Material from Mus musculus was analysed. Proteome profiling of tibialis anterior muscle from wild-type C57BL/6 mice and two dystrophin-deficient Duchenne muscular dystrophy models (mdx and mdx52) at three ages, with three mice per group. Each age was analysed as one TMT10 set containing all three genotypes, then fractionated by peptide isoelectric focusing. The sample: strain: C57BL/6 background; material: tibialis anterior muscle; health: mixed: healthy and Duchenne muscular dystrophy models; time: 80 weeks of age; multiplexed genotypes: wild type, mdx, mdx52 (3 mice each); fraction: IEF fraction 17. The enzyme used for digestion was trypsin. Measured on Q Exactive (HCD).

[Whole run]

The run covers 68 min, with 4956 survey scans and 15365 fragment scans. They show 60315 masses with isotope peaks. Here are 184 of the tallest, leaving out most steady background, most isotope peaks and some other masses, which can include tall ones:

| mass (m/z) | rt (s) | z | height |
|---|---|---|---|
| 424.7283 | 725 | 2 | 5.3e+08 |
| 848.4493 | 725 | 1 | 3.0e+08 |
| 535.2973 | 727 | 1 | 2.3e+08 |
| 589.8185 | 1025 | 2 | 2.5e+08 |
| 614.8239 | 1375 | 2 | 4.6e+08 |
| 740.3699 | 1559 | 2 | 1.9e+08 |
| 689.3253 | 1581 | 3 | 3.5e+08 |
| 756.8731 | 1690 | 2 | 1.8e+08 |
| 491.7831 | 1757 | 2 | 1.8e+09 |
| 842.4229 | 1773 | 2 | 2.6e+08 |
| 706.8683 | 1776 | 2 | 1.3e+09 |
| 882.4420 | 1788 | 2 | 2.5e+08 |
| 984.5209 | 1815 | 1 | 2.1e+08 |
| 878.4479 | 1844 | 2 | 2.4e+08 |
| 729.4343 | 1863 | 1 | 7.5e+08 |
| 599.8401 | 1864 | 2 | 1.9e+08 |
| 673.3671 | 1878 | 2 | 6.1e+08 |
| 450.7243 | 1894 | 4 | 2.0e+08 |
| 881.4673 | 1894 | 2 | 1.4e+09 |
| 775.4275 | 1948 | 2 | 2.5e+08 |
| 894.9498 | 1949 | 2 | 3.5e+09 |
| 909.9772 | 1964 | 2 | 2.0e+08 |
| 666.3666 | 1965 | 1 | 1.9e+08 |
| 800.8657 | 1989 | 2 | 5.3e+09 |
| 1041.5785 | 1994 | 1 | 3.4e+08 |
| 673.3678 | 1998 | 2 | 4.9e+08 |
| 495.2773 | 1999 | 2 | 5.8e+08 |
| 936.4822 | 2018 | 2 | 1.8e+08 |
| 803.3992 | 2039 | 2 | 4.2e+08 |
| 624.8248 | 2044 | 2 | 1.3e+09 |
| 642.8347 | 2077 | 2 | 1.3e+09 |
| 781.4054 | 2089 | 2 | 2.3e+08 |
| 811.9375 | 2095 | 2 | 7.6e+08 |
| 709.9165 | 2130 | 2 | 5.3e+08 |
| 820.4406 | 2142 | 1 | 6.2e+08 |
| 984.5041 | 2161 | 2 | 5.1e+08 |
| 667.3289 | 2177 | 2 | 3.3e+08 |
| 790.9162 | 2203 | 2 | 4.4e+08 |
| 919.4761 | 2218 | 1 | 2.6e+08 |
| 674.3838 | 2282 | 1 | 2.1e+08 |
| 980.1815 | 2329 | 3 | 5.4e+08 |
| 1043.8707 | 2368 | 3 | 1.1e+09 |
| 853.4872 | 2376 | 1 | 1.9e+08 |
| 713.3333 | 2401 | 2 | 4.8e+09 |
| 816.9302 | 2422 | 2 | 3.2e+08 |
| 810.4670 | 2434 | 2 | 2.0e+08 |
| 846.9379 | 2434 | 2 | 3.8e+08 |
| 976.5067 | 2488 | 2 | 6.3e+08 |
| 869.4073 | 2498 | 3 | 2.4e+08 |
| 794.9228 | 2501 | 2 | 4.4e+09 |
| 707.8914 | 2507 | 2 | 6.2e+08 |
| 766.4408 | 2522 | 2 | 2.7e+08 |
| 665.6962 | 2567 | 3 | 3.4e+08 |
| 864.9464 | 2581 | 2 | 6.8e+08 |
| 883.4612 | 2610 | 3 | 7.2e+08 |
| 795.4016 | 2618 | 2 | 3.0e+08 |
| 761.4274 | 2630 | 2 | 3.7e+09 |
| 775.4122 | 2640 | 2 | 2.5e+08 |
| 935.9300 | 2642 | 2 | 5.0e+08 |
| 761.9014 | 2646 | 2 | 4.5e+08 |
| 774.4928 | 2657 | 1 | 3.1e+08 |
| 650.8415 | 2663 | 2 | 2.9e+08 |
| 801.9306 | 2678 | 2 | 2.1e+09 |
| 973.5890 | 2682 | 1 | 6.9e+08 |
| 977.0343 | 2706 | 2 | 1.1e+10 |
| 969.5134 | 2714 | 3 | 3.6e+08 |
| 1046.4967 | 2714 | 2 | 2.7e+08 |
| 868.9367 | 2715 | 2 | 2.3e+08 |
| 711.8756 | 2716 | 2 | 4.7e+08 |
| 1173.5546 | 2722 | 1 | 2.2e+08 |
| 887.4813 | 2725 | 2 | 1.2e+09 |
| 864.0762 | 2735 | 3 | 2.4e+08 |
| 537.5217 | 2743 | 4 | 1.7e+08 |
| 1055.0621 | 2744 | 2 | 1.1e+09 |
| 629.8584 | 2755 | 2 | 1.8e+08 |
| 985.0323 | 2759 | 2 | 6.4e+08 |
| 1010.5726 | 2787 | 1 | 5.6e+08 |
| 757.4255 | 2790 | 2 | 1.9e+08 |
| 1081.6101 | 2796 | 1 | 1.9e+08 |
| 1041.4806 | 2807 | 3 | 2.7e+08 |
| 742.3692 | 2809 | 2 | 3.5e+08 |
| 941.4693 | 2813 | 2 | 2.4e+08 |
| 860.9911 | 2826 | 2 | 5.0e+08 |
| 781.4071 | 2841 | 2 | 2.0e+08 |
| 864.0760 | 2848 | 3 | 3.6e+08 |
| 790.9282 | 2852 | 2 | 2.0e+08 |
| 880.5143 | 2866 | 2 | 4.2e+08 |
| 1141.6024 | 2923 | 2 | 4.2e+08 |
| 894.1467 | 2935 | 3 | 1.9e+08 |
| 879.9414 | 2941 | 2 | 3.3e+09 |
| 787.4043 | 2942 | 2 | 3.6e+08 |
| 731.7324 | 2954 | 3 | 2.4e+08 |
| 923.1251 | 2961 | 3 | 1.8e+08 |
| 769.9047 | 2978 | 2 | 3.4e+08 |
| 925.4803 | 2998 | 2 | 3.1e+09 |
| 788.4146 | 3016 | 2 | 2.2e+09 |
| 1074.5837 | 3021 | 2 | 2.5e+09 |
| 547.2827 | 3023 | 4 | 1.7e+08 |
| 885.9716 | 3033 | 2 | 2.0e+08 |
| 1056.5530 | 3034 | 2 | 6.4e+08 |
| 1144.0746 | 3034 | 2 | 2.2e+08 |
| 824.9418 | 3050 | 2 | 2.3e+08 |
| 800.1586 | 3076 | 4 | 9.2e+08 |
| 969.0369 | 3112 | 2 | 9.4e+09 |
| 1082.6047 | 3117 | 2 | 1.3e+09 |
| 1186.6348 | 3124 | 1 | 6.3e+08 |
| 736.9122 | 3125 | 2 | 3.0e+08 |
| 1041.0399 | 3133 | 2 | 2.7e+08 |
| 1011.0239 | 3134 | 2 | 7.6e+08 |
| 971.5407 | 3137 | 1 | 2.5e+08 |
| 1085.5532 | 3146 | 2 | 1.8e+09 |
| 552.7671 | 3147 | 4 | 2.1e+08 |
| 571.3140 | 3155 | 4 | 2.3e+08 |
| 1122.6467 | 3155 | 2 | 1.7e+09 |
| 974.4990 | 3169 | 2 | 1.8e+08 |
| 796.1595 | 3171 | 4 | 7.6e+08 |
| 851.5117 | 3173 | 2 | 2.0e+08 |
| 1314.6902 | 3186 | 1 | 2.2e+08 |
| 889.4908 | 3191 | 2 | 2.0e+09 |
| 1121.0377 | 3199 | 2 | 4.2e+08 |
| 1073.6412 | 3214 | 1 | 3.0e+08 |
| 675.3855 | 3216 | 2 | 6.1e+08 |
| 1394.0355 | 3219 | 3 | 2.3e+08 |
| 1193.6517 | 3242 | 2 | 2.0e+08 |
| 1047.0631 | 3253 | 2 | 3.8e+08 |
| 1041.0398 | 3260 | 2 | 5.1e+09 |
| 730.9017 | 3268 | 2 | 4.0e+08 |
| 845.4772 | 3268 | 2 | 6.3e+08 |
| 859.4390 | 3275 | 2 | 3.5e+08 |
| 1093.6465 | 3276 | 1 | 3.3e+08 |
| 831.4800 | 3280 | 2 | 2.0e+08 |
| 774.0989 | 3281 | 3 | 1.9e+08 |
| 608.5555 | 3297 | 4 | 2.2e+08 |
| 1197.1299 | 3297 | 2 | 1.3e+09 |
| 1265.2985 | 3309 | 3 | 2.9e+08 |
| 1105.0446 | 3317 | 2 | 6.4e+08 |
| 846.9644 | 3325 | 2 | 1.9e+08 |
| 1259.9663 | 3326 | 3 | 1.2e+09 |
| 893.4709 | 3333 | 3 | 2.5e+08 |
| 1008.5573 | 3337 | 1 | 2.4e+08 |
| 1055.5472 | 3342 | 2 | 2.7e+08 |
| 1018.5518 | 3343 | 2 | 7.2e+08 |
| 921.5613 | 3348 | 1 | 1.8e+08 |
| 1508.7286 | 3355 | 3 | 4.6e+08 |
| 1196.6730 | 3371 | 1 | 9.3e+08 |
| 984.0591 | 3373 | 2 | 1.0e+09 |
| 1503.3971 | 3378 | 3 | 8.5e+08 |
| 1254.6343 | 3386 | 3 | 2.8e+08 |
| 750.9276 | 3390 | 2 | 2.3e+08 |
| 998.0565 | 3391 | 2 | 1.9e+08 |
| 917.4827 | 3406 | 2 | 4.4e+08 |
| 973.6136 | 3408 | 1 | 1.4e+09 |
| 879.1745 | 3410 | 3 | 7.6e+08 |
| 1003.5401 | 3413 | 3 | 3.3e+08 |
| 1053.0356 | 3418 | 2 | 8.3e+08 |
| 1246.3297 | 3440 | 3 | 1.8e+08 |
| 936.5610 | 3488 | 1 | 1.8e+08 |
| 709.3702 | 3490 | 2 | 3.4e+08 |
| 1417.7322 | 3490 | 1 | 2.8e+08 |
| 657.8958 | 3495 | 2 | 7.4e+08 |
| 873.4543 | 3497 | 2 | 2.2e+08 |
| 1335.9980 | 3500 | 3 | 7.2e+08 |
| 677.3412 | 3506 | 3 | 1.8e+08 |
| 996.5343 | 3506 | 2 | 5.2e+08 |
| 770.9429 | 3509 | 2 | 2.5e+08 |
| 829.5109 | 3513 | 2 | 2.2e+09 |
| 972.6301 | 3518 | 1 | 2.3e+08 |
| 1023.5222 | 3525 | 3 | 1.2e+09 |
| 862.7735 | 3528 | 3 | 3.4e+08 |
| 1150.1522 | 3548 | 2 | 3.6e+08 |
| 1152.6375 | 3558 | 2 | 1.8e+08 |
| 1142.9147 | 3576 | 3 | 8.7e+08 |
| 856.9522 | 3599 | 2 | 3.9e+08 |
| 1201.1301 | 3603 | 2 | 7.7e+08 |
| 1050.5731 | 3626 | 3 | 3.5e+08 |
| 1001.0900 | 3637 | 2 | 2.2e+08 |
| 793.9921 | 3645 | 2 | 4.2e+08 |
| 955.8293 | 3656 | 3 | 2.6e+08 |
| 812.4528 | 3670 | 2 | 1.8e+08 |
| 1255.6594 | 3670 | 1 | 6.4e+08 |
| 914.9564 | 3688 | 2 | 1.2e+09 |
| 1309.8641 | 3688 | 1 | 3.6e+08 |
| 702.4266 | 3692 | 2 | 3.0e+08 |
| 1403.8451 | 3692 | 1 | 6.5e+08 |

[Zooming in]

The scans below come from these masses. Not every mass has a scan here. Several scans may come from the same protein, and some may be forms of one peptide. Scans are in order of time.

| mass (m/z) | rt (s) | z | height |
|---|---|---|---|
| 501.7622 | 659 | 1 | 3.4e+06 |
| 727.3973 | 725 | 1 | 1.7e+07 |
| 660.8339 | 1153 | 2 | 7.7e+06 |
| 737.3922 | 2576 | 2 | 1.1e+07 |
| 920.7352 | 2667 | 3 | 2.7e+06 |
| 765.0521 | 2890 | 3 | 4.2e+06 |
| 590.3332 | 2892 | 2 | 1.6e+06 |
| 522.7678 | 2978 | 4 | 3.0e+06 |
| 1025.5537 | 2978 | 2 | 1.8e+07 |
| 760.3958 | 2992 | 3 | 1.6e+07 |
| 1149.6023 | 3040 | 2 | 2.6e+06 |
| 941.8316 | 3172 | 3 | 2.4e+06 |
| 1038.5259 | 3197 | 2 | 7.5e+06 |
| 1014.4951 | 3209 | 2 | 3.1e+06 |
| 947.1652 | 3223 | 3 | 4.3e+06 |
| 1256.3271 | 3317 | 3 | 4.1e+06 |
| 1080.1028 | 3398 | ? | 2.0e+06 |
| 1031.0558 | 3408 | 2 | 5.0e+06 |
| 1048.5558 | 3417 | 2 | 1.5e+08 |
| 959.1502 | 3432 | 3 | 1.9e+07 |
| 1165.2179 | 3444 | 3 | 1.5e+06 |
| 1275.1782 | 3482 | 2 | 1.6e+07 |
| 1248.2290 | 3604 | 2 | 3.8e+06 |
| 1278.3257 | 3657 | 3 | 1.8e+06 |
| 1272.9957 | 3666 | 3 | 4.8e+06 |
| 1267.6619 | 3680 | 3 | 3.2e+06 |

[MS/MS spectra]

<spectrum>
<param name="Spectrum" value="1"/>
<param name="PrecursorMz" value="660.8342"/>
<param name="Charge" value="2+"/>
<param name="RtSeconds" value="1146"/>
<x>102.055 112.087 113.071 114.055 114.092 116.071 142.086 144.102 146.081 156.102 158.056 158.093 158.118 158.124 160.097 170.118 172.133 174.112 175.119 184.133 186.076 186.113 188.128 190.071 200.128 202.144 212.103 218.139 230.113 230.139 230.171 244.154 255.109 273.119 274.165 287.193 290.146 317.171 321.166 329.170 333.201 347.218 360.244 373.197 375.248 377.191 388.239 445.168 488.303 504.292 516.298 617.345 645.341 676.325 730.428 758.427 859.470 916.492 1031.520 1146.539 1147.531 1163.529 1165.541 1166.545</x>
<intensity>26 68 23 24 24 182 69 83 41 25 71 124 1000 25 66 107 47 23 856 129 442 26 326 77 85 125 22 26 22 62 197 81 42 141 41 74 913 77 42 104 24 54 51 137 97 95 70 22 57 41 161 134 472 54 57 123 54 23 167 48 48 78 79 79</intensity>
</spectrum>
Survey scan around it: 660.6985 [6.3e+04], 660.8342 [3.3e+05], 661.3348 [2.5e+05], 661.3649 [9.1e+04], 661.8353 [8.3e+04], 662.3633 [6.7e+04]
Proposed peptides:
1) [+229.1629]-GTQEITGDDR [secure, 99%]
Source protein: Titin (Ttn, A2ASS6)
Peak annotations:
y2 290.146
y1 175.119
b4 645.341
whole tag 230.171
b8 1031.520
b3 516.298
y2-NH3 273.119
a4 617.345
y1-NH3 158.093
b5 758.427
b1 287.193
b2 388.239
imm(R-NH3) 112.087
a5 730.428
a3 488.303
y6 676.325
b6 859.470
a2 360.244
b9 1146.539
imm(E) 102.055
b7 916.492
y4-NH3 445.168
int(TQ) 230.113
int(TQ-H2O) 212.103

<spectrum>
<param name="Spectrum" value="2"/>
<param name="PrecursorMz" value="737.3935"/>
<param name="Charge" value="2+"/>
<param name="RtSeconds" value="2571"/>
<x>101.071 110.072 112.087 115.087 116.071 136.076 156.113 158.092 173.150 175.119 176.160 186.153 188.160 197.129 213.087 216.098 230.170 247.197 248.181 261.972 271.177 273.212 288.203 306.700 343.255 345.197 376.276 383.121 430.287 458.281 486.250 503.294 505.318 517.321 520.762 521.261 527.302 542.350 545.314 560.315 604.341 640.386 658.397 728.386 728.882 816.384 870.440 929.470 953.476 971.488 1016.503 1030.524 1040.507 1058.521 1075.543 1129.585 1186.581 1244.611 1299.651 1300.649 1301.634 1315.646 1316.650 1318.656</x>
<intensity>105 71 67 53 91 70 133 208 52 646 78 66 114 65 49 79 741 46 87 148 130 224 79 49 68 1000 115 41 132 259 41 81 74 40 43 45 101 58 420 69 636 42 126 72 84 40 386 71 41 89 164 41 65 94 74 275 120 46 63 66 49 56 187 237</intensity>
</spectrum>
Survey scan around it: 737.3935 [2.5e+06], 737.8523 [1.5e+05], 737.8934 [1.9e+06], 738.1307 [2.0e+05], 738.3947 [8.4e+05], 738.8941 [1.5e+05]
Proposed peptides:
1) [+229.1629]-DLSID[-18.0106]DTSQIR [uncertain, 45%]
2) [+229.1629]-DLSIDD[-18.0106]TSQIR [uncertain, 45%]
The site of the modification is ambiguous.
Source protein: Titin (Ttn, A2ASS6)
Peak annotations (top candidate):
b1 345.197
whole tag 230.170
y1 175.119
y5 604.341
b3 545.314
b6 870.440
y10 1129.585
b2 458.281
y1-NH3 158.092
y9 1016.503
a2 430.287
y2-NH3 271.177
b4 658.397
b9 1186.581
imm(Q) 101.071
b3-H2O 527.302
b8 1058.521
b7 971.488
prec-NH3++ 728.882
y4 503.294
int(SQ) 216.098
y2 288.203
prec-H2O++ 728.386
y8 929.470
imm(R-NH3) 112.087
b8-H2O 1040.507
b4-H2O 640.386
b7-H2O 953.476
a8 1030.524
a3 517.321
y7 816.384

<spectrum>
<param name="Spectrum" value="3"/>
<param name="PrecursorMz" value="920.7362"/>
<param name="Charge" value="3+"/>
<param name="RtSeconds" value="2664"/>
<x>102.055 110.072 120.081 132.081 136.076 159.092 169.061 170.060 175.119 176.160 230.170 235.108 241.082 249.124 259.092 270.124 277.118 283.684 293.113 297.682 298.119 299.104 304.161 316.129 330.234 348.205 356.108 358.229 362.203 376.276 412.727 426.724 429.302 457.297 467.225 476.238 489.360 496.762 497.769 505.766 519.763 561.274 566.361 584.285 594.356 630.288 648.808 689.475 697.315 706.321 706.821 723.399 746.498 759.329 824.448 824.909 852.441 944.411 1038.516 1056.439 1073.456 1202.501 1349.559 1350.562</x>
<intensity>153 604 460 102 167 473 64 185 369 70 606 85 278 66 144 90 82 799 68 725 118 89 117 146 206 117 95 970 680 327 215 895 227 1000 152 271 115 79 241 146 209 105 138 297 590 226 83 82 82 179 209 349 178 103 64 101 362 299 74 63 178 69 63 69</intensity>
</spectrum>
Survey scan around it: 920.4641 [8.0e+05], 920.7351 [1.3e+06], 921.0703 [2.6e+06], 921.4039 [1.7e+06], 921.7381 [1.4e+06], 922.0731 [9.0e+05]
Proposed peptides:
1) [+229.1629]-QVHEEWEEDFEEGQEYYER [secure, 99%]
Source protein: Titin (Ttn, A2ASS6)
Peak annotations:
b2 457.297
b1 358.229
b5++ 426.724
b3++ 297.682
b4++ 362.203
whole tag 230.170
imm(H) 110.072
b3 594.356
imm(W) 159.092
imm(F) 120.081
y1 175.119
b5 852.441
b4 723.399
y7 944.411
b7++ 584.285
int(EE-H2O) 241.082
a2 429.302
y4 630.288
b6++ 519.763
b9++ 13C 706.821
a1 330.234
b9++ 706.321
y8 1073.456
imm(Y) 136.076
imm(E) 102.055
y3 467.225
int(EW) 316.129
int(EE) 259.092
a3 566.361
int(EW-H2O) 298.119
y2 304.161
y5 759.329
b8++ 648.808
int(FE) 277.118
b9-H2O++ 697.315
b6 1038.516
y10 13C 1350.562
y9 1202.501
int(EY) 293.113
int(FE-CO) 249.124
a5 824.448
y10 1349.559

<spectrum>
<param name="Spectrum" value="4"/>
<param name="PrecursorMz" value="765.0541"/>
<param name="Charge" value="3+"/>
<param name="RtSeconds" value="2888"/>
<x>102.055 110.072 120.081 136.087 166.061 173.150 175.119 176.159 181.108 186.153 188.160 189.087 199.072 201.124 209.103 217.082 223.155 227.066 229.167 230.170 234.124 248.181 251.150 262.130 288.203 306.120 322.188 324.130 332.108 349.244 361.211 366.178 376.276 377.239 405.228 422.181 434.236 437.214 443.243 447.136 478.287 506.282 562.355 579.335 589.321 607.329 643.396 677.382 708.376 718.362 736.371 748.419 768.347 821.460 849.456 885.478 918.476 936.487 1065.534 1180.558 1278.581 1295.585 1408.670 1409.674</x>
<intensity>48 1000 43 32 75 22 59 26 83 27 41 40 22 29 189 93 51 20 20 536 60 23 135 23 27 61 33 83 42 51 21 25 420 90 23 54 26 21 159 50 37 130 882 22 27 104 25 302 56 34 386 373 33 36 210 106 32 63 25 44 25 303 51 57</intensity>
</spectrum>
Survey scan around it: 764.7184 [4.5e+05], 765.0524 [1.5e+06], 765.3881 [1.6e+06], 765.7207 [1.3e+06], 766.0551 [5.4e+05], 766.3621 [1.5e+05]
Proposed peptides:
1) [+229.1629]-FETEISEDDIHAN[+0.9840]WK[+229.1629] [secure, 99%]
Source protein: Titin (Ttn, A2ASS6)
Peak annotations:
imm(H) 110.072
y2 562.355
whole tag 230.170
y1 376.276
b4 736.371
y4 748.419
b9 1295.585
y3 677.382
b5 849.456
int(HA) 209.103
y5++ 443.243
int(IH) 251.150
b2 506.282
y5 885.478
b3 607.329
int(SE) 217.082
b1 377.239
int(HA-CO) 181.108
int(HAN[+0.9840]) 324.130
b6 936.487
b10 13C 1409.674
a4 708.376
int(IH-CO) 223.155
a1 349.244
b10 1408.670
int(SEDD) 447.136
imm(E) 102.055
b8 1180.558
imm(F) 120.081
int(SED) 332.108
int(SE-CO) 189.087
a2 478.287
a5 821.460
b4-H2O 718.362
int(IHA) 322.188
b6-H2O 918.476
int(IS) 201.124
b3-H2O 589.321
int(DIH) 366.178
b7 1065.534
int(SE-H2O) 199.072
a3 579.335
int(DIHA) 437.214

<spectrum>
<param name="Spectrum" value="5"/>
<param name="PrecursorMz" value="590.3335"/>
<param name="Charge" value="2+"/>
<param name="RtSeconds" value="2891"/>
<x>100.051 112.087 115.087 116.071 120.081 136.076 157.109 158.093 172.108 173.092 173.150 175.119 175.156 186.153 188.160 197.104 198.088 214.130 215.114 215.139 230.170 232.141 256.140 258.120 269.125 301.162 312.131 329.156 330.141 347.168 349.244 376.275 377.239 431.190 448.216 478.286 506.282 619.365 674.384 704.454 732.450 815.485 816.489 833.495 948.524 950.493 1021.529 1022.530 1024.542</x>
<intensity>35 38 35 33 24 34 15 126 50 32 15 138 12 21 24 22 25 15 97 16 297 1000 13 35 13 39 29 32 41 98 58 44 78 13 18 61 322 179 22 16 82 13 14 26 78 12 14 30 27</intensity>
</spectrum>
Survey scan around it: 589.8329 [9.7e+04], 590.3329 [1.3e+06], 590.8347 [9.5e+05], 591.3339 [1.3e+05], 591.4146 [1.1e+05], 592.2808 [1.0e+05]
Proposed peptides:
1) [+229.1629]-FEILTDGR [secure, 99%]
Source protein: Titin (Ttn, A2ASS6)
Peak annotations:
y2 232.141
b2 506.282
whole tag 230.170
b3 619.365
y1 175.119
y1-NH3 158.093
y3 347.168
y2-NH3 215.114
b4 732.450
b1 377.239
b6 948.524
a2 478.286
a1 349.244
y3-NH3 330.141
imm(R-NH3) 112.087
y3-H2O 329.156
b5 833.495
imm(F) 120.081
y6 674.384
y4 448.216
a4 704.454
int(LT) 215.139
y1-H2O 157.109
y2-H2O 214.130
y4-NH3 431.190
b5-H2O 815.485

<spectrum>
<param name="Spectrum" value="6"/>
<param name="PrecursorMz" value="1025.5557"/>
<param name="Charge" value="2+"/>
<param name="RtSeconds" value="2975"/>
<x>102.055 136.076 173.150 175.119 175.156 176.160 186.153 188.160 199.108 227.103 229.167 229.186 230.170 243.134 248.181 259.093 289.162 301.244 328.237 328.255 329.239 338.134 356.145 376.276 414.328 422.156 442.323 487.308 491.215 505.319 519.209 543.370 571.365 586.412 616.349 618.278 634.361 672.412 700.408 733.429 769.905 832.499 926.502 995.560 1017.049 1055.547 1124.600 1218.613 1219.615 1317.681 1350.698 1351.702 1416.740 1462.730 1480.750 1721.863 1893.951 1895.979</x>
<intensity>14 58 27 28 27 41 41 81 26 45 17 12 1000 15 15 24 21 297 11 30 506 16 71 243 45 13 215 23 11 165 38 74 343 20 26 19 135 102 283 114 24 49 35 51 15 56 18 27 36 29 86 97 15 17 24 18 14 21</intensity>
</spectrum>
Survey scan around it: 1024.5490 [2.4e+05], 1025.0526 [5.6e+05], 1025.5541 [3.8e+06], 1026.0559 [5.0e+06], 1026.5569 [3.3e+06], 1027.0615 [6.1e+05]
Proposed peptides:
1) [+229.1629]-VLEEPEEYVVEEK[+229.1629] [secure, 99%]
Source protein: Titin (Ttn, A2ASS6)
Peak annotations:
whole tag 230.170
b1 329.239
b3 571.365
a1 301.244
b4 700.408
y1 376.276
b2 442.323
y2 505.319
y3 634.361
y4 733.429
a4 672.412
y9 13C 1351.702
y9 1350.698
a3 543.370
int(EEP) 356.145
imm(Y) 136.076
b7 1055.547
y6 995.560
y5 832.499
int(EP) 227.103
a2 414.328
int(PEEY) 519.209
b8 13C 1219.615
b6 926.502
b9 1317.681
b8 1218.613
y3-H2O 616.349
int(EP-CO) 199.108
int(EE) 259.093
y2-H2O 487.308
int(PEEYV) 618.278
y7 1124.600
y12 1721.863
int(EEP-H2O) 338.134
int(LE) 243.134
b10 1416.740
prec-NH3++ 1017.049
imm(E) 102.055
int(EEY) 422.156

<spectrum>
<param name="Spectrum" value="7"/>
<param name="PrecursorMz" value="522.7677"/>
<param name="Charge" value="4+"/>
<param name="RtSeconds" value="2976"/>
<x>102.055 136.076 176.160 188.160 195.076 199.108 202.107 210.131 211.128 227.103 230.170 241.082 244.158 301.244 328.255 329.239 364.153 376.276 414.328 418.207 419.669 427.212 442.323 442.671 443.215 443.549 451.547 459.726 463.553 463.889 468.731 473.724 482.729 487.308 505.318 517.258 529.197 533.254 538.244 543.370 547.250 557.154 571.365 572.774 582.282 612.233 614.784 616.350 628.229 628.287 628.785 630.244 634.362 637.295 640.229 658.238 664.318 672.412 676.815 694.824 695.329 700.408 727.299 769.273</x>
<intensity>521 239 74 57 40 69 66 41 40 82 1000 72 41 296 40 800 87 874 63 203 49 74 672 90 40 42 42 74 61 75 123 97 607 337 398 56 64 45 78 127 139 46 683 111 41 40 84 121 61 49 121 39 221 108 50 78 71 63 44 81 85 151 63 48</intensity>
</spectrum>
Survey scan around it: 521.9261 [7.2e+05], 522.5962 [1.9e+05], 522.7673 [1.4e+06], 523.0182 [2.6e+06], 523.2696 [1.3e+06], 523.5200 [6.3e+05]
Compared with scan 6, this peptide measures about 37.94 Da heavier. The peaks in common include that scan's b1, b2, b3, b4, y1, y2 and y3.
Proposed peptides:
1) [+229.1629]-VLEEPEEYVVEEK[+229.1629] + a calcium ion in place of two protons (+37.947 Da) (site open) [probable, 90%]
Source protein: Titin (Ttn, A2ASS6)
Peak annotations:
whole tag 230.170
y1 376.276
b1 329.239
b3 571.365
b2 442.323
imm(E) 102.055
y2 505.318
y2-H2O 487.308
a1 301.244
imm(Y) 136.076
y3 634.362
b4 700.408
a3 543.370
y3-H2O 616.350
y8-H2O++ 637.295
y9++ 13C 695.329
int(EP) 227.103
y9++ 694.824
int(EP-CO) 199.108
a2 414.328
a4 672.412
int(PE[+37.9469]EY) 557.154
y2-H2O++ 244.158

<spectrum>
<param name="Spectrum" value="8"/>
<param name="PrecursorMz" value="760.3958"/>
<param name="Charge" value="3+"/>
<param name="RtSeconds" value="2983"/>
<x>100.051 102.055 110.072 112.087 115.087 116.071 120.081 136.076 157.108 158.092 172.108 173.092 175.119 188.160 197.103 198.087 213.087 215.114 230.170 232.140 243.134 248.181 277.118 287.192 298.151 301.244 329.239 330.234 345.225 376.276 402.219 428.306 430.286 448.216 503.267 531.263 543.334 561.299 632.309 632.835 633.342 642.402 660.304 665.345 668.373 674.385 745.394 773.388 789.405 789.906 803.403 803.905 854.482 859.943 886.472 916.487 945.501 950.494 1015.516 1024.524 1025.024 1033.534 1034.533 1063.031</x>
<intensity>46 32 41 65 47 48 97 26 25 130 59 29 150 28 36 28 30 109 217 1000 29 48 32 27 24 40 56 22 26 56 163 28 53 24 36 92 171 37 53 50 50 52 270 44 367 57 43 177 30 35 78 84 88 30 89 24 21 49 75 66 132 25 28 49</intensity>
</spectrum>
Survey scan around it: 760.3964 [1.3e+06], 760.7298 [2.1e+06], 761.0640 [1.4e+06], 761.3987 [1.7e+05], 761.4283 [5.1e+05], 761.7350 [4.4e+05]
Compared with scan 5, the neutral mass is about 1099.51 Da heavier. The peaks in common include scan 5's y1, y2, y4 and y6.
Proposed peptides:
1) [+229.1629]-GDEEIIETGRFEILTDGR [secure, 99%]
Source protein: Titin (Ttn, A2ASS6)
Peak annotations:
y2 232.140
b4 660.304
whole tag 230.170
b5 773.388
b2 402.219
y1 175.119
b16++ 13C 1025.024
y1-NH3 158.092
y2-NH3 215.114
imm(F) 120.081
b3 531.263
b6 886.472
b12++ 13C 803.905
b12++ 803.403
b7 1015.516
b16++ 1024.524
imm(R-NH3) 112.087
y6 674.385
a4 632.309
y11++ 13C 633.342
y11++ 632.835
y8 950.494
b10++ 665.345
y13-NH3++ 745.394
y5 561.299
a3 503.267
imm(E) 102.055
int(FE) 277.118
b13++ 859.943
int(EI) 243.134
b1 287.192
y1-H2O 157.108
b14++ 916.487
y4 448.216

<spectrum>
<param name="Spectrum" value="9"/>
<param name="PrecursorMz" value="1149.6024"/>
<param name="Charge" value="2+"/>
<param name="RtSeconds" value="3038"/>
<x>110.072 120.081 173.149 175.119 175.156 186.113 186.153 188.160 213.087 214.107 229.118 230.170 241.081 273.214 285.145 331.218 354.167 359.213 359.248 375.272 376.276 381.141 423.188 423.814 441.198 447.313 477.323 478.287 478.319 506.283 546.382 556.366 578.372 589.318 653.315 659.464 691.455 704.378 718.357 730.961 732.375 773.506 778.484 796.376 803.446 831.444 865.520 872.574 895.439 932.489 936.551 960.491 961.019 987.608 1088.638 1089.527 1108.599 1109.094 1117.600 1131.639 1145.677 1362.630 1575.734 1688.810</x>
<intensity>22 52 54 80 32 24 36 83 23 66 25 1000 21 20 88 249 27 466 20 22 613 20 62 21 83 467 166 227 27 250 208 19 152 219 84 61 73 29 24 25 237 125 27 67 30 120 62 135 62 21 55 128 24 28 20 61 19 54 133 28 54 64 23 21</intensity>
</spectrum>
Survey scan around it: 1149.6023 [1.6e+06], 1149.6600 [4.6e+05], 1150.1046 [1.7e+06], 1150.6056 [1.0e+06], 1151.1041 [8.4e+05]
Proposed peptides:
1) [+229.1629]-EFM[+15.9949]E[+14.0157]VEEGTDVNIVAK[+229.1629] [probable, 90%]
Source protein: Titin (Ttn, A2ASS6)
Peak annotations:
whole tag 230.170
y1 376.276
y2 447.313
b1 359.213
b2 506.283
a1 331.218
b4-CH4SO 732.375
a2 478.287
b3-CH4SO 589.318
y3 546.382
y6 872.574
prec-CH4SO++ 1117.600
b6-CH4SO 960.491
y5 773.506
b5-CH4SO 831.444
b3 653.315
b4 796.376
b10-CH4SO 1362.630
b5 895.439
y4 659.464
b7-CH4SO 1089.527
y9 1145.677
imm(F) 120.081
y7 987.608
int(VE) 229.118
b12-CH4SO 1575.734
y8 1088.638
y1-NH3 359.248

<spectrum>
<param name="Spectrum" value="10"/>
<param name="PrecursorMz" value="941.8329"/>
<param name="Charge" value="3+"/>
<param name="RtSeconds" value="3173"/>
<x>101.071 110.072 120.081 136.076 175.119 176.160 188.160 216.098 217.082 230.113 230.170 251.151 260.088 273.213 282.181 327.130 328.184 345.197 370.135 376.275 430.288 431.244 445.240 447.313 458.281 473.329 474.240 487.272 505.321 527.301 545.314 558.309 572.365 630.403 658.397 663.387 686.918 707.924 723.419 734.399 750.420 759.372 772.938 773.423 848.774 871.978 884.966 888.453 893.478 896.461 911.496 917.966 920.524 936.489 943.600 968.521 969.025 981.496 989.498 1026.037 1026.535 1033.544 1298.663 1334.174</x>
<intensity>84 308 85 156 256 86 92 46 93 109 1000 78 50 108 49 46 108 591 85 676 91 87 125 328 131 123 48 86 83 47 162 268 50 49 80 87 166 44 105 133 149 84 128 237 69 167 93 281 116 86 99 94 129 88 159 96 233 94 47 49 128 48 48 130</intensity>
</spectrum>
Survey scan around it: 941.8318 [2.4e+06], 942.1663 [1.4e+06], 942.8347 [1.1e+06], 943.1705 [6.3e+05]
Proposed peptides:
1) [+229.1629]-DLSIDDTSQIRVEAMGISSEAK[+229.1629] [secure, 99%]
Source protein: Titin (Ttn, A2ASS6)
Peak annotations:
whole tag 230.170
y1 376.275
b1 345.197
y2 447.313
b6 888.453
b5 773.423
b3 545.314
y5 750.420
b2 458.281
y7 920.524
y16++ 968.521
a2 430.288
y4 663.387
imm(Q) 101.071
b4 658.397
a4 630.403
y17++ 1026.037
b3-H2O 527.301
b7 989.498

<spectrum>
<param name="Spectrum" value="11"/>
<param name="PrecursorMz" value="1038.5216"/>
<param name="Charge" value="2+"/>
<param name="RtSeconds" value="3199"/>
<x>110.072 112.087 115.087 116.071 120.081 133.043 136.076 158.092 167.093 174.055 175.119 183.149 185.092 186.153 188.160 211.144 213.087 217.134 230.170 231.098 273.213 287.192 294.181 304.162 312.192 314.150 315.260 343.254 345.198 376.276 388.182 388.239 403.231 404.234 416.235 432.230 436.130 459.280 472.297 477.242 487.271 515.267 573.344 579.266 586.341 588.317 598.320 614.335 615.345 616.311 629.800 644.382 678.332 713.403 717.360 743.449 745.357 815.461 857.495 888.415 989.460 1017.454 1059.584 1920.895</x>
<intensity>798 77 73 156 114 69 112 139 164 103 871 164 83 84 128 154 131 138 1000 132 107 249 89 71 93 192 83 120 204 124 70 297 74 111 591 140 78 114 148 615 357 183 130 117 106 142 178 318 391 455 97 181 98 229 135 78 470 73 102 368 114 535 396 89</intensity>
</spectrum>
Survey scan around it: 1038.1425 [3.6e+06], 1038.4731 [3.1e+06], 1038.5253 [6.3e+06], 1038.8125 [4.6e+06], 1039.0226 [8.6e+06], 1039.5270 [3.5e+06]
Proposed peptides:
1) [+229.1629]-GEAEEE[+14.0157]EPFSLPLTER [probable, 90%]
Source protein: Titin (Ttn, A2ASS6)
Peak annotations:
whole tag 230.170
y1 175.119
b2 416.235
b7 1017.454
b5 745.357
b4 616.311
y9 1059.584
y5 615.345
b6 888.415
b3 487.271
a2 388.239
b1 287.192
y5-NH3 598.320
int(LP-CO) 183.149
int(LP) 211.144
a4 588.317
y1-NH3 158.092
a5 717.360
int(TE) 231.098
int(TE-H2O) 213.087
a3 459.280
a7 989.460
imm(F) 120.081
int(PLT) 312.192
int(PLT-H2O) 294.181
imm(R-NH3) 112.087
y7 815.461
y2 304.162
y3-NH3 388.182

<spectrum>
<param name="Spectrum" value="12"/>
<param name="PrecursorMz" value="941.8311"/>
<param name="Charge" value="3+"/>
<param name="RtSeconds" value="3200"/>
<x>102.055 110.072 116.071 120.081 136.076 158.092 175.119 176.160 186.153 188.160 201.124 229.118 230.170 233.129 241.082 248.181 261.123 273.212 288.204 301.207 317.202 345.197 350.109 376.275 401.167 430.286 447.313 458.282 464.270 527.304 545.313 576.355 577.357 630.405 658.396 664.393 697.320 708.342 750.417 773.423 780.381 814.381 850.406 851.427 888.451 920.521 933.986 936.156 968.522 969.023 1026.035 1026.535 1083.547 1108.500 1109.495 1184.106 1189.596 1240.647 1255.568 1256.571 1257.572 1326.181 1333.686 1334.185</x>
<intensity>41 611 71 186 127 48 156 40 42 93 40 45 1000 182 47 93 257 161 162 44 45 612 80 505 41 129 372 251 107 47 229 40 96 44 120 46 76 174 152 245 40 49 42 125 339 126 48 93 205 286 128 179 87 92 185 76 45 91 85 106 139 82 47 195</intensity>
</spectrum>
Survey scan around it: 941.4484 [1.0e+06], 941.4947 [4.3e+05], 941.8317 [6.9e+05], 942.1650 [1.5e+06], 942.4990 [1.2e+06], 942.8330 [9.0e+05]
The same precursor as scan 10 and at about the same time. The peaks in common include scan 10's b5, b6, y1, y2, y5, y7, y16++ and y17++.
Proposed peptides:
1) [+229.1629]-DLSIDDTSQIRVEAMGISSEAK[+229.1629] [secure, 99%]
Source protein: Titin (Ttn, A2ASS6)
Peak annotations:
whole tag 230.170
b1 345.197
y1 376.275
y2 447.313
b6 888.451
y16++ 13C 969.023
b2 458.282
b5 773.423
b3 545.313
y16++ 968.522
y17++ 13C 1026.535
y5 750.417
a2 430.286
y17++ 1026.035
y7 920.521
b4 658.396
prec-NH3+++ 936.156
y18++ 1083.547
b3-H2O 527.304
y11-NH3 1333.686
a1 317.202
a4 630.405
imm(E) 102.055
y3 576.355

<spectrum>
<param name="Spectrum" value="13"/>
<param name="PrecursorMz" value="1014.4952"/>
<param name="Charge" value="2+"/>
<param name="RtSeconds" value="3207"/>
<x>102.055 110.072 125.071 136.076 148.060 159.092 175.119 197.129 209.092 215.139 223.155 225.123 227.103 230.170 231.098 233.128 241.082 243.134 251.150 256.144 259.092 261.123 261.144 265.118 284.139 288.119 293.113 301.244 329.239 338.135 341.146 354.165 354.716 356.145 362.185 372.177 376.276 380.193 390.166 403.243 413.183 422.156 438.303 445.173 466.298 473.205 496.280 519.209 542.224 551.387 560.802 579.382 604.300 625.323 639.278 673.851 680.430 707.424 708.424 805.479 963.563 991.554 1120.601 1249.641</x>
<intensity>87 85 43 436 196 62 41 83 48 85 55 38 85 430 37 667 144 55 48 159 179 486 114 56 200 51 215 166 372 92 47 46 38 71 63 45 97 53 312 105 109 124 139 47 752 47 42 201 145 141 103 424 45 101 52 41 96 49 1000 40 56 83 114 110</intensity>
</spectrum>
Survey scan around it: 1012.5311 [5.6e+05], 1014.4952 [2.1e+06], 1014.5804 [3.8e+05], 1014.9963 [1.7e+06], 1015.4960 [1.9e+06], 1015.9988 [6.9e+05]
Proposed peptides:
1) [+229.1629]-VHIEPWEEPYEELE [secure, 99%]
Source protein: Titin (Ttn, A2ASS6)
Peak annotations:
b4 708.424
b2 466.298
int(PY-CO) 233.128
int(PY) 261.123
imm(Y) 136.076
whole tag 230.170
b3 579.382
b1 329.239
int(EPY) 390.166
int(YE) 293.113
int(EEPY) 519.209
int(PW) 284.139
y1 148.060
int(EE) 259.092
a1 301.244
int(PW-CO) 256.144
int(EPWE) 542.224
int(EE-H2O) 241.082
a3 551.387
a2 438.303
int(YEE) 422.156
b7 1120.601
y2 261.144
b8 1249.641
int(EPW) 413.183
b7++ 560.802
b8++ 625.323
a4 680.430
int(EEP-H2O) 338.135
imm(E) 102.055
int(EP) 227.103
imm(H) 110.072
b6 991.554
int(EEP) 356.145
int(HIE-H2O) 362.185
imm(W) 159.092
int(YE-CO) 265.118
a6 963.563
y2-H2O 243.134
int(HI-CO) 223.155
int(HIE) 380.193
int(PWEEP) 639.278
int(HI) 251.150
int(EP-H2O) 209.092
int(WEE) 445.173
y3-H2O 372.177
b9++ 673.851
b5 805.479
int(EE-CO) 231.098

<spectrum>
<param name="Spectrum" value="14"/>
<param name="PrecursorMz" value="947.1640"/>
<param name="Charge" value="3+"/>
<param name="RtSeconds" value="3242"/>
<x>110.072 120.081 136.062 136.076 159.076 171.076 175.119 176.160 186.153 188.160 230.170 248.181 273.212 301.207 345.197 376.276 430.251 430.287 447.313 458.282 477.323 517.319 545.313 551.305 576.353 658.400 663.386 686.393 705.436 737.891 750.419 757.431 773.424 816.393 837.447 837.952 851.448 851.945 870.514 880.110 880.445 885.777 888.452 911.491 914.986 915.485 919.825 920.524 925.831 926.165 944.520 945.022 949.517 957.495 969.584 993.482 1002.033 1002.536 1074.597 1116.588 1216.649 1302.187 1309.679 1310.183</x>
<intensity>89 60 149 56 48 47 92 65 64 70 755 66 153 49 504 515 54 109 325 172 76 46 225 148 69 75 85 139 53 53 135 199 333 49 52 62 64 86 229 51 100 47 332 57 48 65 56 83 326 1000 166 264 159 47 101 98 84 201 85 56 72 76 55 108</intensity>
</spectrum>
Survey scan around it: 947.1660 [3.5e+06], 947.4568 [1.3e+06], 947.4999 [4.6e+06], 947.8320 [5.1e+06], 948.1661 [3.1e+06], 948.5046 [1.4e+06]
Against scan 10, this peptide measures about 15.99 Da heavier. Recurring here: scan 10's b4, b5, b6, y1, y2, y4, y5 and y7.
Proposed peptides:
1) [+229.1629]-DLSIDDTSQIRVEAM[+15.9949]GISSEAK[+229.1629] [secure, 99%]
Source protein: Titin (Ttn, A2ASS6)
Peak annotations:
prec-CH4SO+++ 13C 926.165
whole tag 230.170
y1 376.276
b1 345.197
b5 773.424
b6 888.452
prec-CH4SO+++ 925.831
y2 447.313
b3 545.313
b2 458.282
y5 750.419
a2 430.287
b13++ 13C 851.945
y4 663.386
y9-CH4SO 1074.597
y7 920.524
b4 658.400
y3 576.353
b13++ 851.448
a3 517.319

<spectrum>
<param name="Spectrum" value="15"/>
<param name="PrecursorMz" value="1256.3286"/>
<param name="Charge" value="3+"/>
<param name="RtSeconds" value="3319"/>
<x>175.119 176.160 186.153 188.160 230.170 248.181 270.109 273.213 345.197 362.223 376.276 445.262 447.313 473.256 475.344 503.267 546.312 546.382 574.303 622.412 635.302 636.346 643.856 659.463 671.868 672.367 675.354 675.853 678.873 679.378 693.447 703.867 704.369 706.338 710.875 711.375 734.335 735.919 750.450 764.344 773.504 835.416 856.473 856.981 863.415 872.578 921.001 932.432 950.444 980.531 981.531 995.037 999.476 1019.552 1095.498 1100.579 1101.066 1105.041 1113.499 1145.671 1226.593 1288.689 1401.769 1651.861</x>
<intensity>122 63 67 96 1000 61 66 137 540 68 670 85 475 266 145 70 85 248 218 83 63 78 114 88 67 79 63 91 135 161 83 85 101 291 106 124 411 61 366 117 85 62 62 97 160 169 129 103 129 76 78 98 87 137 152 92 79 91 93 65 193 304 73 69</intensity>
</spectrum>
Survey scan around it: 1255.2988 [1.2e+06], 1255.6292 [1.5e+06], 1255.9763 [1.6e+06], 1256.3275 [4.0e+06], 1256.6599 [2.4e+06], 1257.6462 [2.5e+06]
Proposed peptides:
1) [+229.1629]-DQTC[+57.0215]PPAIELK[+229.1629]EFM[+15.9949]EVEEGTDVNIVAK[+229.1629] as its M+1 isotope [secure, 99%]
Source protein: Titin (Ttn, A2ASS6)
Peak annotations:
whole tag 230.170
y1 376.276
b1 345.197
y2 447.313
b4 734.335
a4 706.338
b2 473.256
y3 546.382
b3 574.303
y6 872.578
b12++ 921.001
b11++ 13C 856.981
y4 659.463
b7 999.476
a2 445.262
y5 773.504
a3 546.312
y9 1145.671
b11++ 856.473

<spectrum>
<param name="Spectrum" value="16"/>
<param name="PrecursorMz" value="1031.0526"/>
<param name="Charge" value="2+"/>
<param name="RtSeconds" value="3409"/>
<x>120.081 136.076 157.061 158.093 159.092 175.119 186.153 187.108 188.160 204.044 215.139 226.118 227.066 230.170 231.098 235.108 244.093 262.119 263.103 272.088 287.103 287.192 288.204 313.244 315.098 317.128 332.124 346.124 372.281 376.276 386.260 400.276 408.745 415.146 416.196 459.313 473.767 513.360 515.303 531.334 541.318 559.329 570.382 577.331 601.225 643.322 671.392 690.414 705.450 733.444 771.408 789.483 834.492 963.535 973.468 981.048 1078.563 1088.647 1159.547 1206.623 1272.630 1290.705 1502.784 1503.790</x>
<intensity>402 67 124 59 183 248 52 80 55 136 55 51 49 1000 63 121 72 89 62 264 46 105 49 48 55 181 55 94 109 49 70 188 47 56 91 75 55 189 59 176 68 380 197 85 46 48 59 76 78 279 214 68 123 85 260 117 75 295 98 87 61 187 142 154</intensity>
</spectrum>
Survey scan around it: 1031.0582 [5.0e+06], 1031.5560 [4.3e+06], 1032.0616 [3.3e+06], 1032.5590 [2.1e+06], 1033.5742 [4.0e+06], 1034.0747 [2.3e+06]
Proposed peptides:
1) [+229.1629]-TK[+100.0160]PDSDWIVITSTLR [probable, 90%]
Source protein: Titin (Ttn, A2ASS6)
Peak annotations:
whole tag 230.170
b2 559.329
y9 1088.647
b6 973.468
y1 175.119
b4 771.408
y11 1290.705
imm(W) 159.092
a2 531.334
y13 13C 1503.790
y13 1502.784
b7 1159.547
y5 577.331
y6 690.414
y7 789.483
b2-H2O 541.318
b8 1272.630
y1-NH3 158.093
int(PDSD) 415.146
y2 288.204
int(PDSDW) 601.225

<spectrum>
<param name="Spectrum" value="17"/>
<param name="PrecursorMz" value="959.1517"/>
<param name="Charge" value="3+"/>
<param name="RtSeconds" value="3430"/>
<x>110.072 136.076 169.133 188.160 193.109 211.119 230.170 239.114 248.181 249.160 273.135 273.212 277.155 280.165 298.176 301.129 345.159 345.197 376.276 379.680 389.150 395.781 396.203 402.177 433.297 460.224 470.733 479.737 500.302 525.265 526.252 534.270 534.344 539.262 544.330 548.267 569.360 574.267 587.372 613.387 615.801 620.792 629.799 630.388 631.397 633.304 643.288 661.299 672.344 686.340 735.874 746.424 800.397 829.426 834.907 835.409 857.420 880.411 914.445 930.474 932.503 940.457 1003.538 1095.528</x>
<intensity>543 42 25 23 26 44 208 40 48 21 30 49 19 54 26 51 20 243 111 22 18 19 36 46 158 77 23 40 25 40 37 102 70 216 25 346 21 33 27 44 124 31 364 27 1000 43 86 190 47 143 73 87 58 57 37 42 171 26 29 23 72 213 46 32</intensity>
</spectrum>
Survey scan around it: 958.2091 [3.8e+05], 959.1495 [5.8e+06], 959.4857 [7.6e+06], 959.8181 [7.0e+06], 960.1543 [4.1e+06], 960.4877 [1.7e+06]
Proposed peptides:
1) [+229.1629]-N[+0.9840]DGGSPVTHYIVEC[+57.0215]LAWDPTGK[+229.1629] [secure, 99%]
Source protein: Titin (Ttn, A2ASS6)
Peak annotations:
y4 631.397
imm(H) 110.072
b10++ 629.799
b9++ 548.267
b1 345.197
b9-H2O++ 539.262
b8-H2O 940.457
whole tag 230.170
b5 661.299
b7 857.420
y2 433.297
b11++ 686.340
y1 376.276
y5 746.424
b5-H2O 643.288
b2 460.224
b12++ 735.874
y6 932.503
y3 534.344
b13++ 800.397
a7 829.426
int(PVT-H2O) 280.165
int(HY) 301.129
int(THY) 402.177
y7 1003.538
y4-H2O 613.387
int(TH-CO) 211.119
a5 633.304
imm(Y) 136.076
int(TH) 239.114
b4 574.267
b9 1095.528
b10-H2O++ 620.792
int(HY-CO) 273.135
b14++ 880.411
int(PVT) 298.176
int(YI-CO) 249.160
int(C[+57.0215]LA) 345.159
int(YI) 277.155
int(VEC[+57.0215]) 389.150

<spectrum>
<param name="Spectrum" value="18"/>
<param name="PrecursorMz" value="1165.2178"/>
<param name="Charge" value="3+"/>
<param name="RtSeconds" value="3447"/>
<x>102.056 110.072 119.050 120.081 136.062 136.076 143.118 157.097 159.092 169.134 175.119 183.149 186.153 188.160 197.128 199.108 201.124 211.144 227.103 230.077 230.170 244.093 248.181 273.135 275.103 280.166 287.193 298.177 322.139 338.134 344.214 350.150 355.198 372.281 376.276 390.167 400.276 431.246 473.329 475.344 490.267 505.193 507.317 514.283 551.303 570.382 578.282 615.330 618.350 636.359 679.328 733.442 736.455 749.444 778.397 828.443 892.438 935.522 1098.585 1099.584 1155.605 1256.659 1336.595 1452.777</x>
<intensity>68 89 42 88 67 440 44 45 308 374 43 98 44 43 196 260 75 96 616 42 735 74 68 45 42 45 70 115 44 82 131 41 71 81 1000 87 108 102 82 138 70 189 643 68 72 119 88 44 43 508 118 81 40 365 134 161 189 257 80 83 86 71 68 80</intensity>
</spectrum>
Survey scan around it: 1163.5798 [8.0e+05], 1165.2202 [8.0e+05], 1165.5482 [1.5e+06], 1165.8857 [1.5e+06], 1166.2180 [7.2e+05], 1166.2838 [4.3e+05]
Proposed peptides:
1) [+229.1629]-NSM[+15.9949]TVNWEEPEYDGGSPVTGYWLEMK[+229.1629] [secure, 99%]
Source protein: Titin (Ttn, A2ASS6)
Peak annotations:
y1 376.276
whole tag 230.170
y2 507.317
int(EP) 227.103
y3 636.359
imm(Y) 136.076
int(PV-CO) 169.134
y4 749.444
imm(W) 159.092
int(EP-CO) 199.108
y5 935.522
int(PV) 197.128
b6 892.438
int(PEYD) 505.193
b6-CH4SO 828.443
b5 778.397
b1 344.214
b4 679.328
int(PVT) 298.177
b2 431.246
b3 578.282
int(PEY) 390.167
y7 1155.605
y6 13C 1099.584
y6 1098.585
y10 1452.777
int(TV) 201.124
int(PVTG) 355.198
y8 1256.659
b9 1336.595
imm(E) 102.056
b3-CH4SO 514.283
int(PVT-H2O) 280.166
int(TGY) 322.139
b4-CH4SO 615.330
y3-H2O 618.350
int(DGG) 230.077
int(YW) 350.150

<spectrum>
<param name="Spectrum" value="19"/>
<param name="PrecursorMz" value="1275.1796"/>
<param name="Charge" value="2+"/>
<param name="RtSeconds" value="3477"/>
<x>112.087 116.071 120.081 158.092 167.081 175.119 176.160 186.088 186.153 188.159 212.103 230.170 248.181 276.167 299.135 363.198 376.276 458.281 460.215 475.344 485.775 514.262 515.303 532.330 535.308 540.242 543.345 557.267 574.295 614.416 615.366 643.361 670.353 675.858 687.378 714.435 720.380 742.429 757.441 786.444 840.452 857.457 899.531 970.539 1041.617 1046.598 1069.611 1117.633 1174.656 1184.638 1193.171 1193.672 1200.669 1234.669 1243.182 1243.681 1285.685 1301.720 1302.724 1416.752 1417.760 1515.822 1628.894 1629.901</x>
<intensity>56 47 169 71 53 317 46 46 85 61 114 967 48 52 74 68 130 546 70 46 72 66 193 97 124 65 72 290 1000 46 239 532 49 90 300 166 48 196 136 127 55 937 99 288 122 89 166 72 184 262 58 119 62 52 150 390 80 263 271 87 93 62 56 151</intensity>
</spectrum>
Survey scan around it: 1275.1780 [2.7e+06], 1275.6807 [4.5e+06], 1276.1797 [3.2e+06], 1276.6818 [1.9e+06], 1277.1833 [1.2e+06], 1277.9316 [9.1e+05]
Proposed peptides:
1) [+229.1629]-K[+100.0160]GQVDLVDTM[+15.9949]AFLVIPNSTR [probable, 90%]
Source protein: Titin (Ttn, A2ASS6)
Peak annotations:
y5 574.295
whole tag 230.170
b5 857.457
b1 458.281
b3 643.361
prec-CH4SO++ 13C 1243.681
y1 175.119
y6 687.378
y5-NH3 557.267
b6 970.539
y12-CH4SO 13C 1302.724
y12-CH4SO 1301.720
b8 1184.638
a3 615.366
b4 742.429
b2 515.303
imm(F) 120.081
b7 1069.611
a4 714.435
prec-CH4SO++ 1243.182
y7 786.444
a7 1041.617
int(PN) 212.103
y8 899.531
y13-CH4SO 13C 1417.760
y9 1046.598
y13-CH4SO 1416.752
b9 1285.685
int(PNS) 299.135
y10 1117.633
y1-NH3 158.092
y4-NH3 460.215
y3 363.198
y11-CH4SO 1200.669
y14-CH4SO 1515.822
imm(R-NH3) 112.087
y15-CH4SO 1628.894
y2 276.167
y6-NH3 670.353
int(GQ) 186.088

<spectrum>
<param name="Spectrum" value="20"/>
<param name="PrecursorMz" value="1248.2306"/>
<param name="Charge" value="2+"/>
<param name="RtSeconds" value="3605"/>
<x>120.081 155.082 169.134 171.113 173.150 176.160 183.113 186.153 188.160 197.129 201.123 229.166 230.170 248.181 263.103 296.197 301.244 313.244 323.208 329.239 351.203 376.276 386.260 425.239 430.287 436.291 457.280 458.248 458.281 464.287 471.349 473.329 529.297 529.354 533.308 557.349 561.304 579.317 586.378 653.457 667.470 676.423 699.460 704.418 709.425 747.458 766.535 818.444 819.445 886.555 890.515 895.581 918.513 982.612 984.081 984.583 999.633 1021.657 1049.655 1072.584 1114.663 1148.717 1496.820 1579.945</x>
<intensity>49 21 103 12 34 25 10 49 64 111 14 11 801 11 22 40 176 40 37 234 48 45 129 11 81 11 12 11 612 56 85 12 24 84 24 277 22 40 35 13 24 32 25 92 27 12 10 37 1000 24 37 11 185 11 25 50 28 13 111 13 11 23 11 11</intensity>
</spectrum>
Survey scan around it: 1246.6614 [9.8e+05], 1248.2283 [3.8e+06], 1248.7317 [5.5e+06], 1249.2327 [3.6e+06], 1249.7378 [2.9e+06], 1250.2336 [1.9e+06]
Proposed peptides:
1) [+229.1629]-VEVFDVPGPVLDLK[+229.1629]PVVTN [secure, 99%]
Source protein: Titin (Ttn, A2ASS6)
Peak annotations:
b5 819.445
whole tag 230.170
b2 458.281
b3 557.349
b1 329.239
b6 918.513
a1 301.244
int(VP) 197.129
int(VP-CO) 169.134
b4 704.418
int(LK[+229.1629]) 471.349
a3 529.354
a2 430.287
int(PGPVL) 464.287
b14++ 13C 984.583
imm(F) 120.081
int(VPGP) 351.203
int(PGPVLD) 579.317
int(PVV) 296.197
a6 890.515
int(DLK[+229.1629]) 586.378
a4 676.423
y7 999.633
b14++ 984.081
int(LDLK[+229.1629]) 699.460
y5 529.297
int(LK[+229.1629]PV) 667.470
y6 886.555
int(FD) 263.103
int(PG) 155.082
int(VT) 201.123
int(K[+229.1629]PVV) 653.457
b8 1072.584
int(PVLD) 425.239
y7-NH3 982.612
y8 1114.663
int(PVLDLK[+229.1629]) 895.581
b12 1496.820
int(VT-H2O) 183.113

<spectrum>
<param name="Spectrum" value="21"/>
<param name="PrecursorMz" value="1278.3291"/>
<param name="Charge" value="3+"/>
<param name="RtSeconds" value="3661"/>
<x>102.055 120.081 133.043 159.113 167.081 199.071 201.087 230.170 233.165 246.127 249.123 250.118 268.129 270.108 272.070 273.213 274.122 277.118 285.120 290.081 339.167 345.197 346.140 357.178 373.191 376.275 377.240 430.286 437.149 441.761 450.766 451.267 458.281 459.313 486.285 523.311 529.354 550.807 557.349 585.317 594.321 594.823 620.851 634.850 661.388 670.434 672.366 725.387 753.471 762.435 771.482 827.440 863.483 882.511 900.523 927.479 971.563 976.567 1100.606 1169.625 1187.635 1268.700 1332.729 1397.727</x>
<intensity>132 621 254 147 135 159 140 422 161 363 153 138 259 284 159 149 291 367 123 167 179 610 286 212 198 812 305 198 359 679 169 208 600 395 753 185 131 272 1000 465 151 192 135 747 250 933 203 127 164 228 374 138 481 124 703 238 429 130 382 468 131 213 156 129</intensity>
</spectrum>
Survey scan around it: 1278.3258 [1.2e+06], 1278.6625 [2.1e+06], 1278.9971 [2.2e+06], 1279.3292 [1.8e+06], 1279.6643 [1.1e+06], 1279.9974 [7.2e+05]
Proposed peptides:
1) [+229.1629]-DIVLTEAESVGSSAIFEC[+57.0215]LVSPSTAITTW[+15.9949]M[+15.9949]K[+229.1629] [uncertain, 40%]
2) something else [uncertain, 60%]
Source protein: Titin (Ttn, A2ASS6), if the peptide is right
Peak annotations:
b3 557.349
b4 670.434
y1 376.275
b6 900.523
imm(F) 120.081
b1 345.197
b2 458.281
y5-CH4SO 863.483
b9-H2O 1169.625
b7 971.563
whole tag 230.170
y2-CH4SO 459.313
b8 1100.606
b5 771.482
int(FE) 277.118
int(C[+57.0215]L-CO) 246.127
int(FEC[+57.0215]) 437.149
int(C[+57.0215]L) 274.122
imm(C(cam)) 133.043
y3-CH4SO 661.388
y5 927.479
y4-CH4SO 762.435
b10-H2O 1268.700
int(PSTA) 357.178
int(C[+57.0215]LV) 373.191
a2 430.286
y2 523.311
int(EC[+57.0215]) 290.081
b5-H2O 753.471
int(EC[+57.0215]-H2O) 272.070
y10-CH4SO 1332.729
int(FE-CO) 249.123
int(EA) 201.087
imm(E) 102.055
a3 529.354
b9 1187.635
y6-CH4SO 976.567
y3 725.387
b6-H2O 882.511

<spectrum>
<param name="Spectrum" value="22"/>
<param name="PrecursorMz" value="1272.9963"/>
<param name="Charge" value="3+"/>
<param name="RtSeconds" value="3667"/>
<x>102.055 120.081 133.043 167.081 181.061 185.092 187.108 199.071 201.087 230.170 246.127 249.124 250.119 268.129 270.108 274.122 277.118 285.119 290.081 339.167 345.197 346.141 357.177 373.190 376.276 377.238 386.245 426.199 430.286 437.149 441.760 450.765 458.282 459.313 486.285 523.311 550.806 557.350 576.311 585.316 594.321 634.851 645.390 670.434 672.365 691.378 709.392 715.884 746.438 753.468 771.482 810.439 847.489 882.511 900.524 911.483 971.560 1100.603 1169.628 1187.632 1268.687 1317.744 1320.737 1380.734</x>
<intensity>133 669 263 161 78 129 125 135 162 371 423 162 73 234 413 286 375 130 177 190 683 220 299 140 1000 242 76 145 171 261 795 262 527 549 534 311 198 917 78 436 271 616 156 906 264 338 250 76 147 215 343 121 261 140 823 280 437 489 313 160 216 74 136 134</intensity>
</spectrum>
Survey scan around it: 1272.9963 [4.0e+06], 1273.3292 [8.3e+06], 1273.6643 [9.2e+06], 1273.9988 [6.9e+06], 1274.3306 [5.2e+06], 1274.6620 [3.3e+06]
Proposed peptides:
1) [+229.1629]-DIVLTEAESVGSSAIFEC[+57.0215]LVSPSTAITTWM[+15.9949]K[+229.1629] [secure, 99%]
Source protein: Titin (Ttn, A2ASS6)
Peak annotations:
y1 376.276
b3 557.350
b4 670.434
b6 900.524
b1 345.197
imm(F) 120.081
y2-CH4SO 459.313
b2 458.282
b8 1100.603
b7 971.560
int(C[+57.0215]L-CO) 246.127
int(FE) 277.118
whole tag 230.170
b5 771.482
y3-H2O 691.378
b9-H2O 1169.628
y2 523.311
int(PSTA) 357.177
int(C[+57.0215]L) 274.122
y5 911.483
imm(C(cam)) 133.043
int(FEC[+57.0215]) 437.149
y5-CH4SO 847.489
y3 709.392
b10-H2O 1268.687
b5-H2O 753.468
int(EC[+57.0215]) 290.081
a2 430.286
int(EA) 201.087
int(FE-CO) 249.124
int(SP-H2O) 167.081
b9 1187.632
y3-CH4SO 645.390
y4-CH4SO 746.438
b6-H2O 882.511
int(C[+57.0215]LV) 373.190
y10 1380.734
imm(E) 102.055
int(SP) 185.092
int(SV) 187.108
y4 810.439

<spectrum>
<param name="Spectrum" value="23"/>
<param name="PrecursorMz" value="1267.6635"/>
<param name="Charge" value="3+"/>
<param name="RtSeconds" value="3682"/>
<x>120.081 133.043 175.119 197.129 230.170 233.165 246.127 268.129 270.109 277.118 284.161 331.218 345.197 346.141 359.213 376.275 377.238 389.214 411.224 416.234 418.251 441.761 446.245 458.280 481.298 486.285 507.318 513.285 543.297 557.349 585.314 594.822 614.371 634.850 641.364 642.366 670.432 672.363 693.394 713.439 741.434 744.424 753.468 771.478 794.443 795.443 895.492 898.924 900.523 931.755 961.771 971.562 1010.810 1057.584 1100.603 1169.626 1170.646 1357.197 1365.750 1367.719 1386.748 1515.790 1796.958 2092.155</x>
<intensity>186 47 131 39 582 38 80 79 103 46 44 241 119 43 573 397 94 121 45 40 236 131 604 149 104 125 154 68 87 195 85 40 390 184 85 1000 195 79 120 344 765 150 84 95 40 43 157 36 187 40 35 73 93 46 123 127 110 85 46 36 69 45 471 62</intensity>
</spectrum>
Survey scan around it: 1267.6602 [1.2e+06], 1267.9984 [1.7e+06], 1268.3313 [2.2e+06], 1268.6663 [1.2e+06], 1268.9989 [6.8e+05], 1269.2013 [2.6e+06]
Against scan 22, this peptide measures about 16.00 Da lighter. Recurring here: that scan's b2, b3, b4, b5, b6, b7, b8 and y1. Moved by the same mass: that scan's y2 to 507.318, y3 to 693.394, y4 to 794.443, y5 to 895.492.
Proposed peptides:
1) [+229.1629]-DIVLTEAESVGSSAIFEC[+57.0215]LVSPSTAITTWMK[+229.1629] [probable, 90%]
Source protein: Titin (Ttn, A2ASS6)
Peak annotations:
whole tag 230.170
y1 376.275
b3 557.349
b4 670.432
b6 900.523
imm(F) 120.081
y5 895.492
y2 507.318
b2 458.280
b9-H2O 1169.626
b8 1100.603
y4-NH3++ 389.214
y3 693.394
b1 345.197
b5 771.478
b5-H2O 753.468
b7 971.562
imm(C(cam)) 133.043
int(VSP) 284.161
y4 794.443

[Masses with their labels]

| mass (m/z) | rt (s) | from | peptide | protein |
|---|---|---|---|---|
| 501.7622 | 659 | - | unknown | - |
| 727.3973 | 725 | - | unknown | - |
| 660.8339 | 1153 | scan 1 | [+229.1629]-GTQEITGDDR | Ttn |
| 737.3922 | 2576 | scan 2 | [+229.1629]-DLSID[-18.0106]DTSQIR (site uncertain) | Ttn |
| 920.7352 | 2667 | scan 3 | [+229.1629]-QVHEEWEEDFEEGQEYYER | Ttn |
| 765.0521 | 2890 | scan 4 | [+229.1629]-FETEISEDDIHAN[+0.9840]WK[+229.1629] | Ttn |
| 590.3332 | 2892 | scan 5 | [+229.1629]-FEILTDGR | Ttn |
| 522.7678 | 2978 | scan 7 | [+229.1629]-VLEEPEEYVVEEK[+229.1629] and a calcium ion in place of two protons (+37.947 Da), position not fixed by the fragments | Ttn |
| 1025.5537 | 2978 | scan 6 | [+229.1629]-VLEEPEEYVVEEK[+229.1629] | Ttn |
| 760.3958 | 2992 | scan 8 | [+229.1629]-GDEEIIETGRFEILTDGR | Ttn |
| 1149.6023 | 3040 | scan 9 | [+229.1629]-EFM[+15.9949]E[+14.0157]VEEGTDVNIVAK[+229.1629] | Ttn |
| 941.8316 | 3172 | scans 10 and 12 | [+229.1629]-DLSIDDTSQIRVEAMGISSEAK[+229.1629] | Ttn |
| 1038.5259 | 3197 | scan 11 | [+229.1629]-GEAEEE[+14.0157]EPFSLPLTER | Ttn |
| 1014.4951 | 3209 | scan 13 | [+229.1629]-VHIEPWEEPYEELE | Ttn |
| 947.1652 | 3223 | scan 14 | [+229.1629]-DLSIDDTSQIRVEAM[+15.9949]GISSEAK[+229.1629] | Ttn |
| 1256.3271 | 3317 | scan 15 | [+229.1629]-DQTC[+57.0215]PPAIELK[+229.1629]EFM[+15.9949]EVEEGTDVNIVAK[+229.1629] as its M+1 isotope | Ttn |
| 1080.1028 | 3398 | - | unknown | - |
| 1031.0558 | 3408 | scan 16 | [+229.1629]-TK[+100.0160]PDSDWIVITSTLR | Ttn |
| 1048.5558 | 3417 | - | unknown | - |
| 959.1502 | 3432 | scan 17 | [+229.1629]-N[+0.9840]DGGSPVTHYIVEC[+57.0215]LAWDPTGK[+229.1629] | Ttn |
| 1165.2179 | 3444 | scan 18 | [+229.1629]-NSM[+15.9949]TVNWEEPEYDGGSPVTGYWLEMK[+229.1629] | Ttn |
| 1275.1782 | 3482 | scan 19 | [+229.1629]-K[+100.0160]GQVDLVDTM[+15.9949]AFLVIPNSTR | Ttn |
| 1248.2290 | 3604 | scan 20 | [+229.1629]-VEVFDVPGPVLDLK[+229.1629]PVVTN | Ttn |
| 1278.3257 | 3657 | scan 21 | [+229.1629]-DIVLTEAESVGSSAIFEC[+57.0215]LVSPSTAITTW[+15.9949]M[+15.9949]K[+229.1629] (only a guess) | Ttn, if the peptide is right |
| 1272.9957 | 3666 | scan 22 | [+229.1629]-DIVLTEAESVGSSAIFEC[+57.0215]LVSPSTAITTWM[+15.9949]K[+229.1629] | Ttn |
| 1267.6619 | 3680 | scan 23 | [+229.1629]-DIVLTEAESVGSSAIFEC[+57.0215]LVSPSTAITTWMK[+229.1629] | Ttn |

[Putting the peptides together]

- Scans 1, 2, 3, 4, 5, 6, 7, 8, 9, 10, 11, 12, 13, 14, 15, 16, 17, 18, 19, 20, 22 and 23: 18 peptides of Titin (Ttn, A2ASS6). These scans cover residues 9955-9968, 9998-10016, 10405-10417, 12912-12942, 13664-13673, 13778-13799, 13915-13929, 14287-14304, 16527-16542, 16633-16647, 16980-16998, 17826-17847, 17902-17928, 18120-18145 and 20440-20459 of its 35213 residues. Scan 21 may belong here too.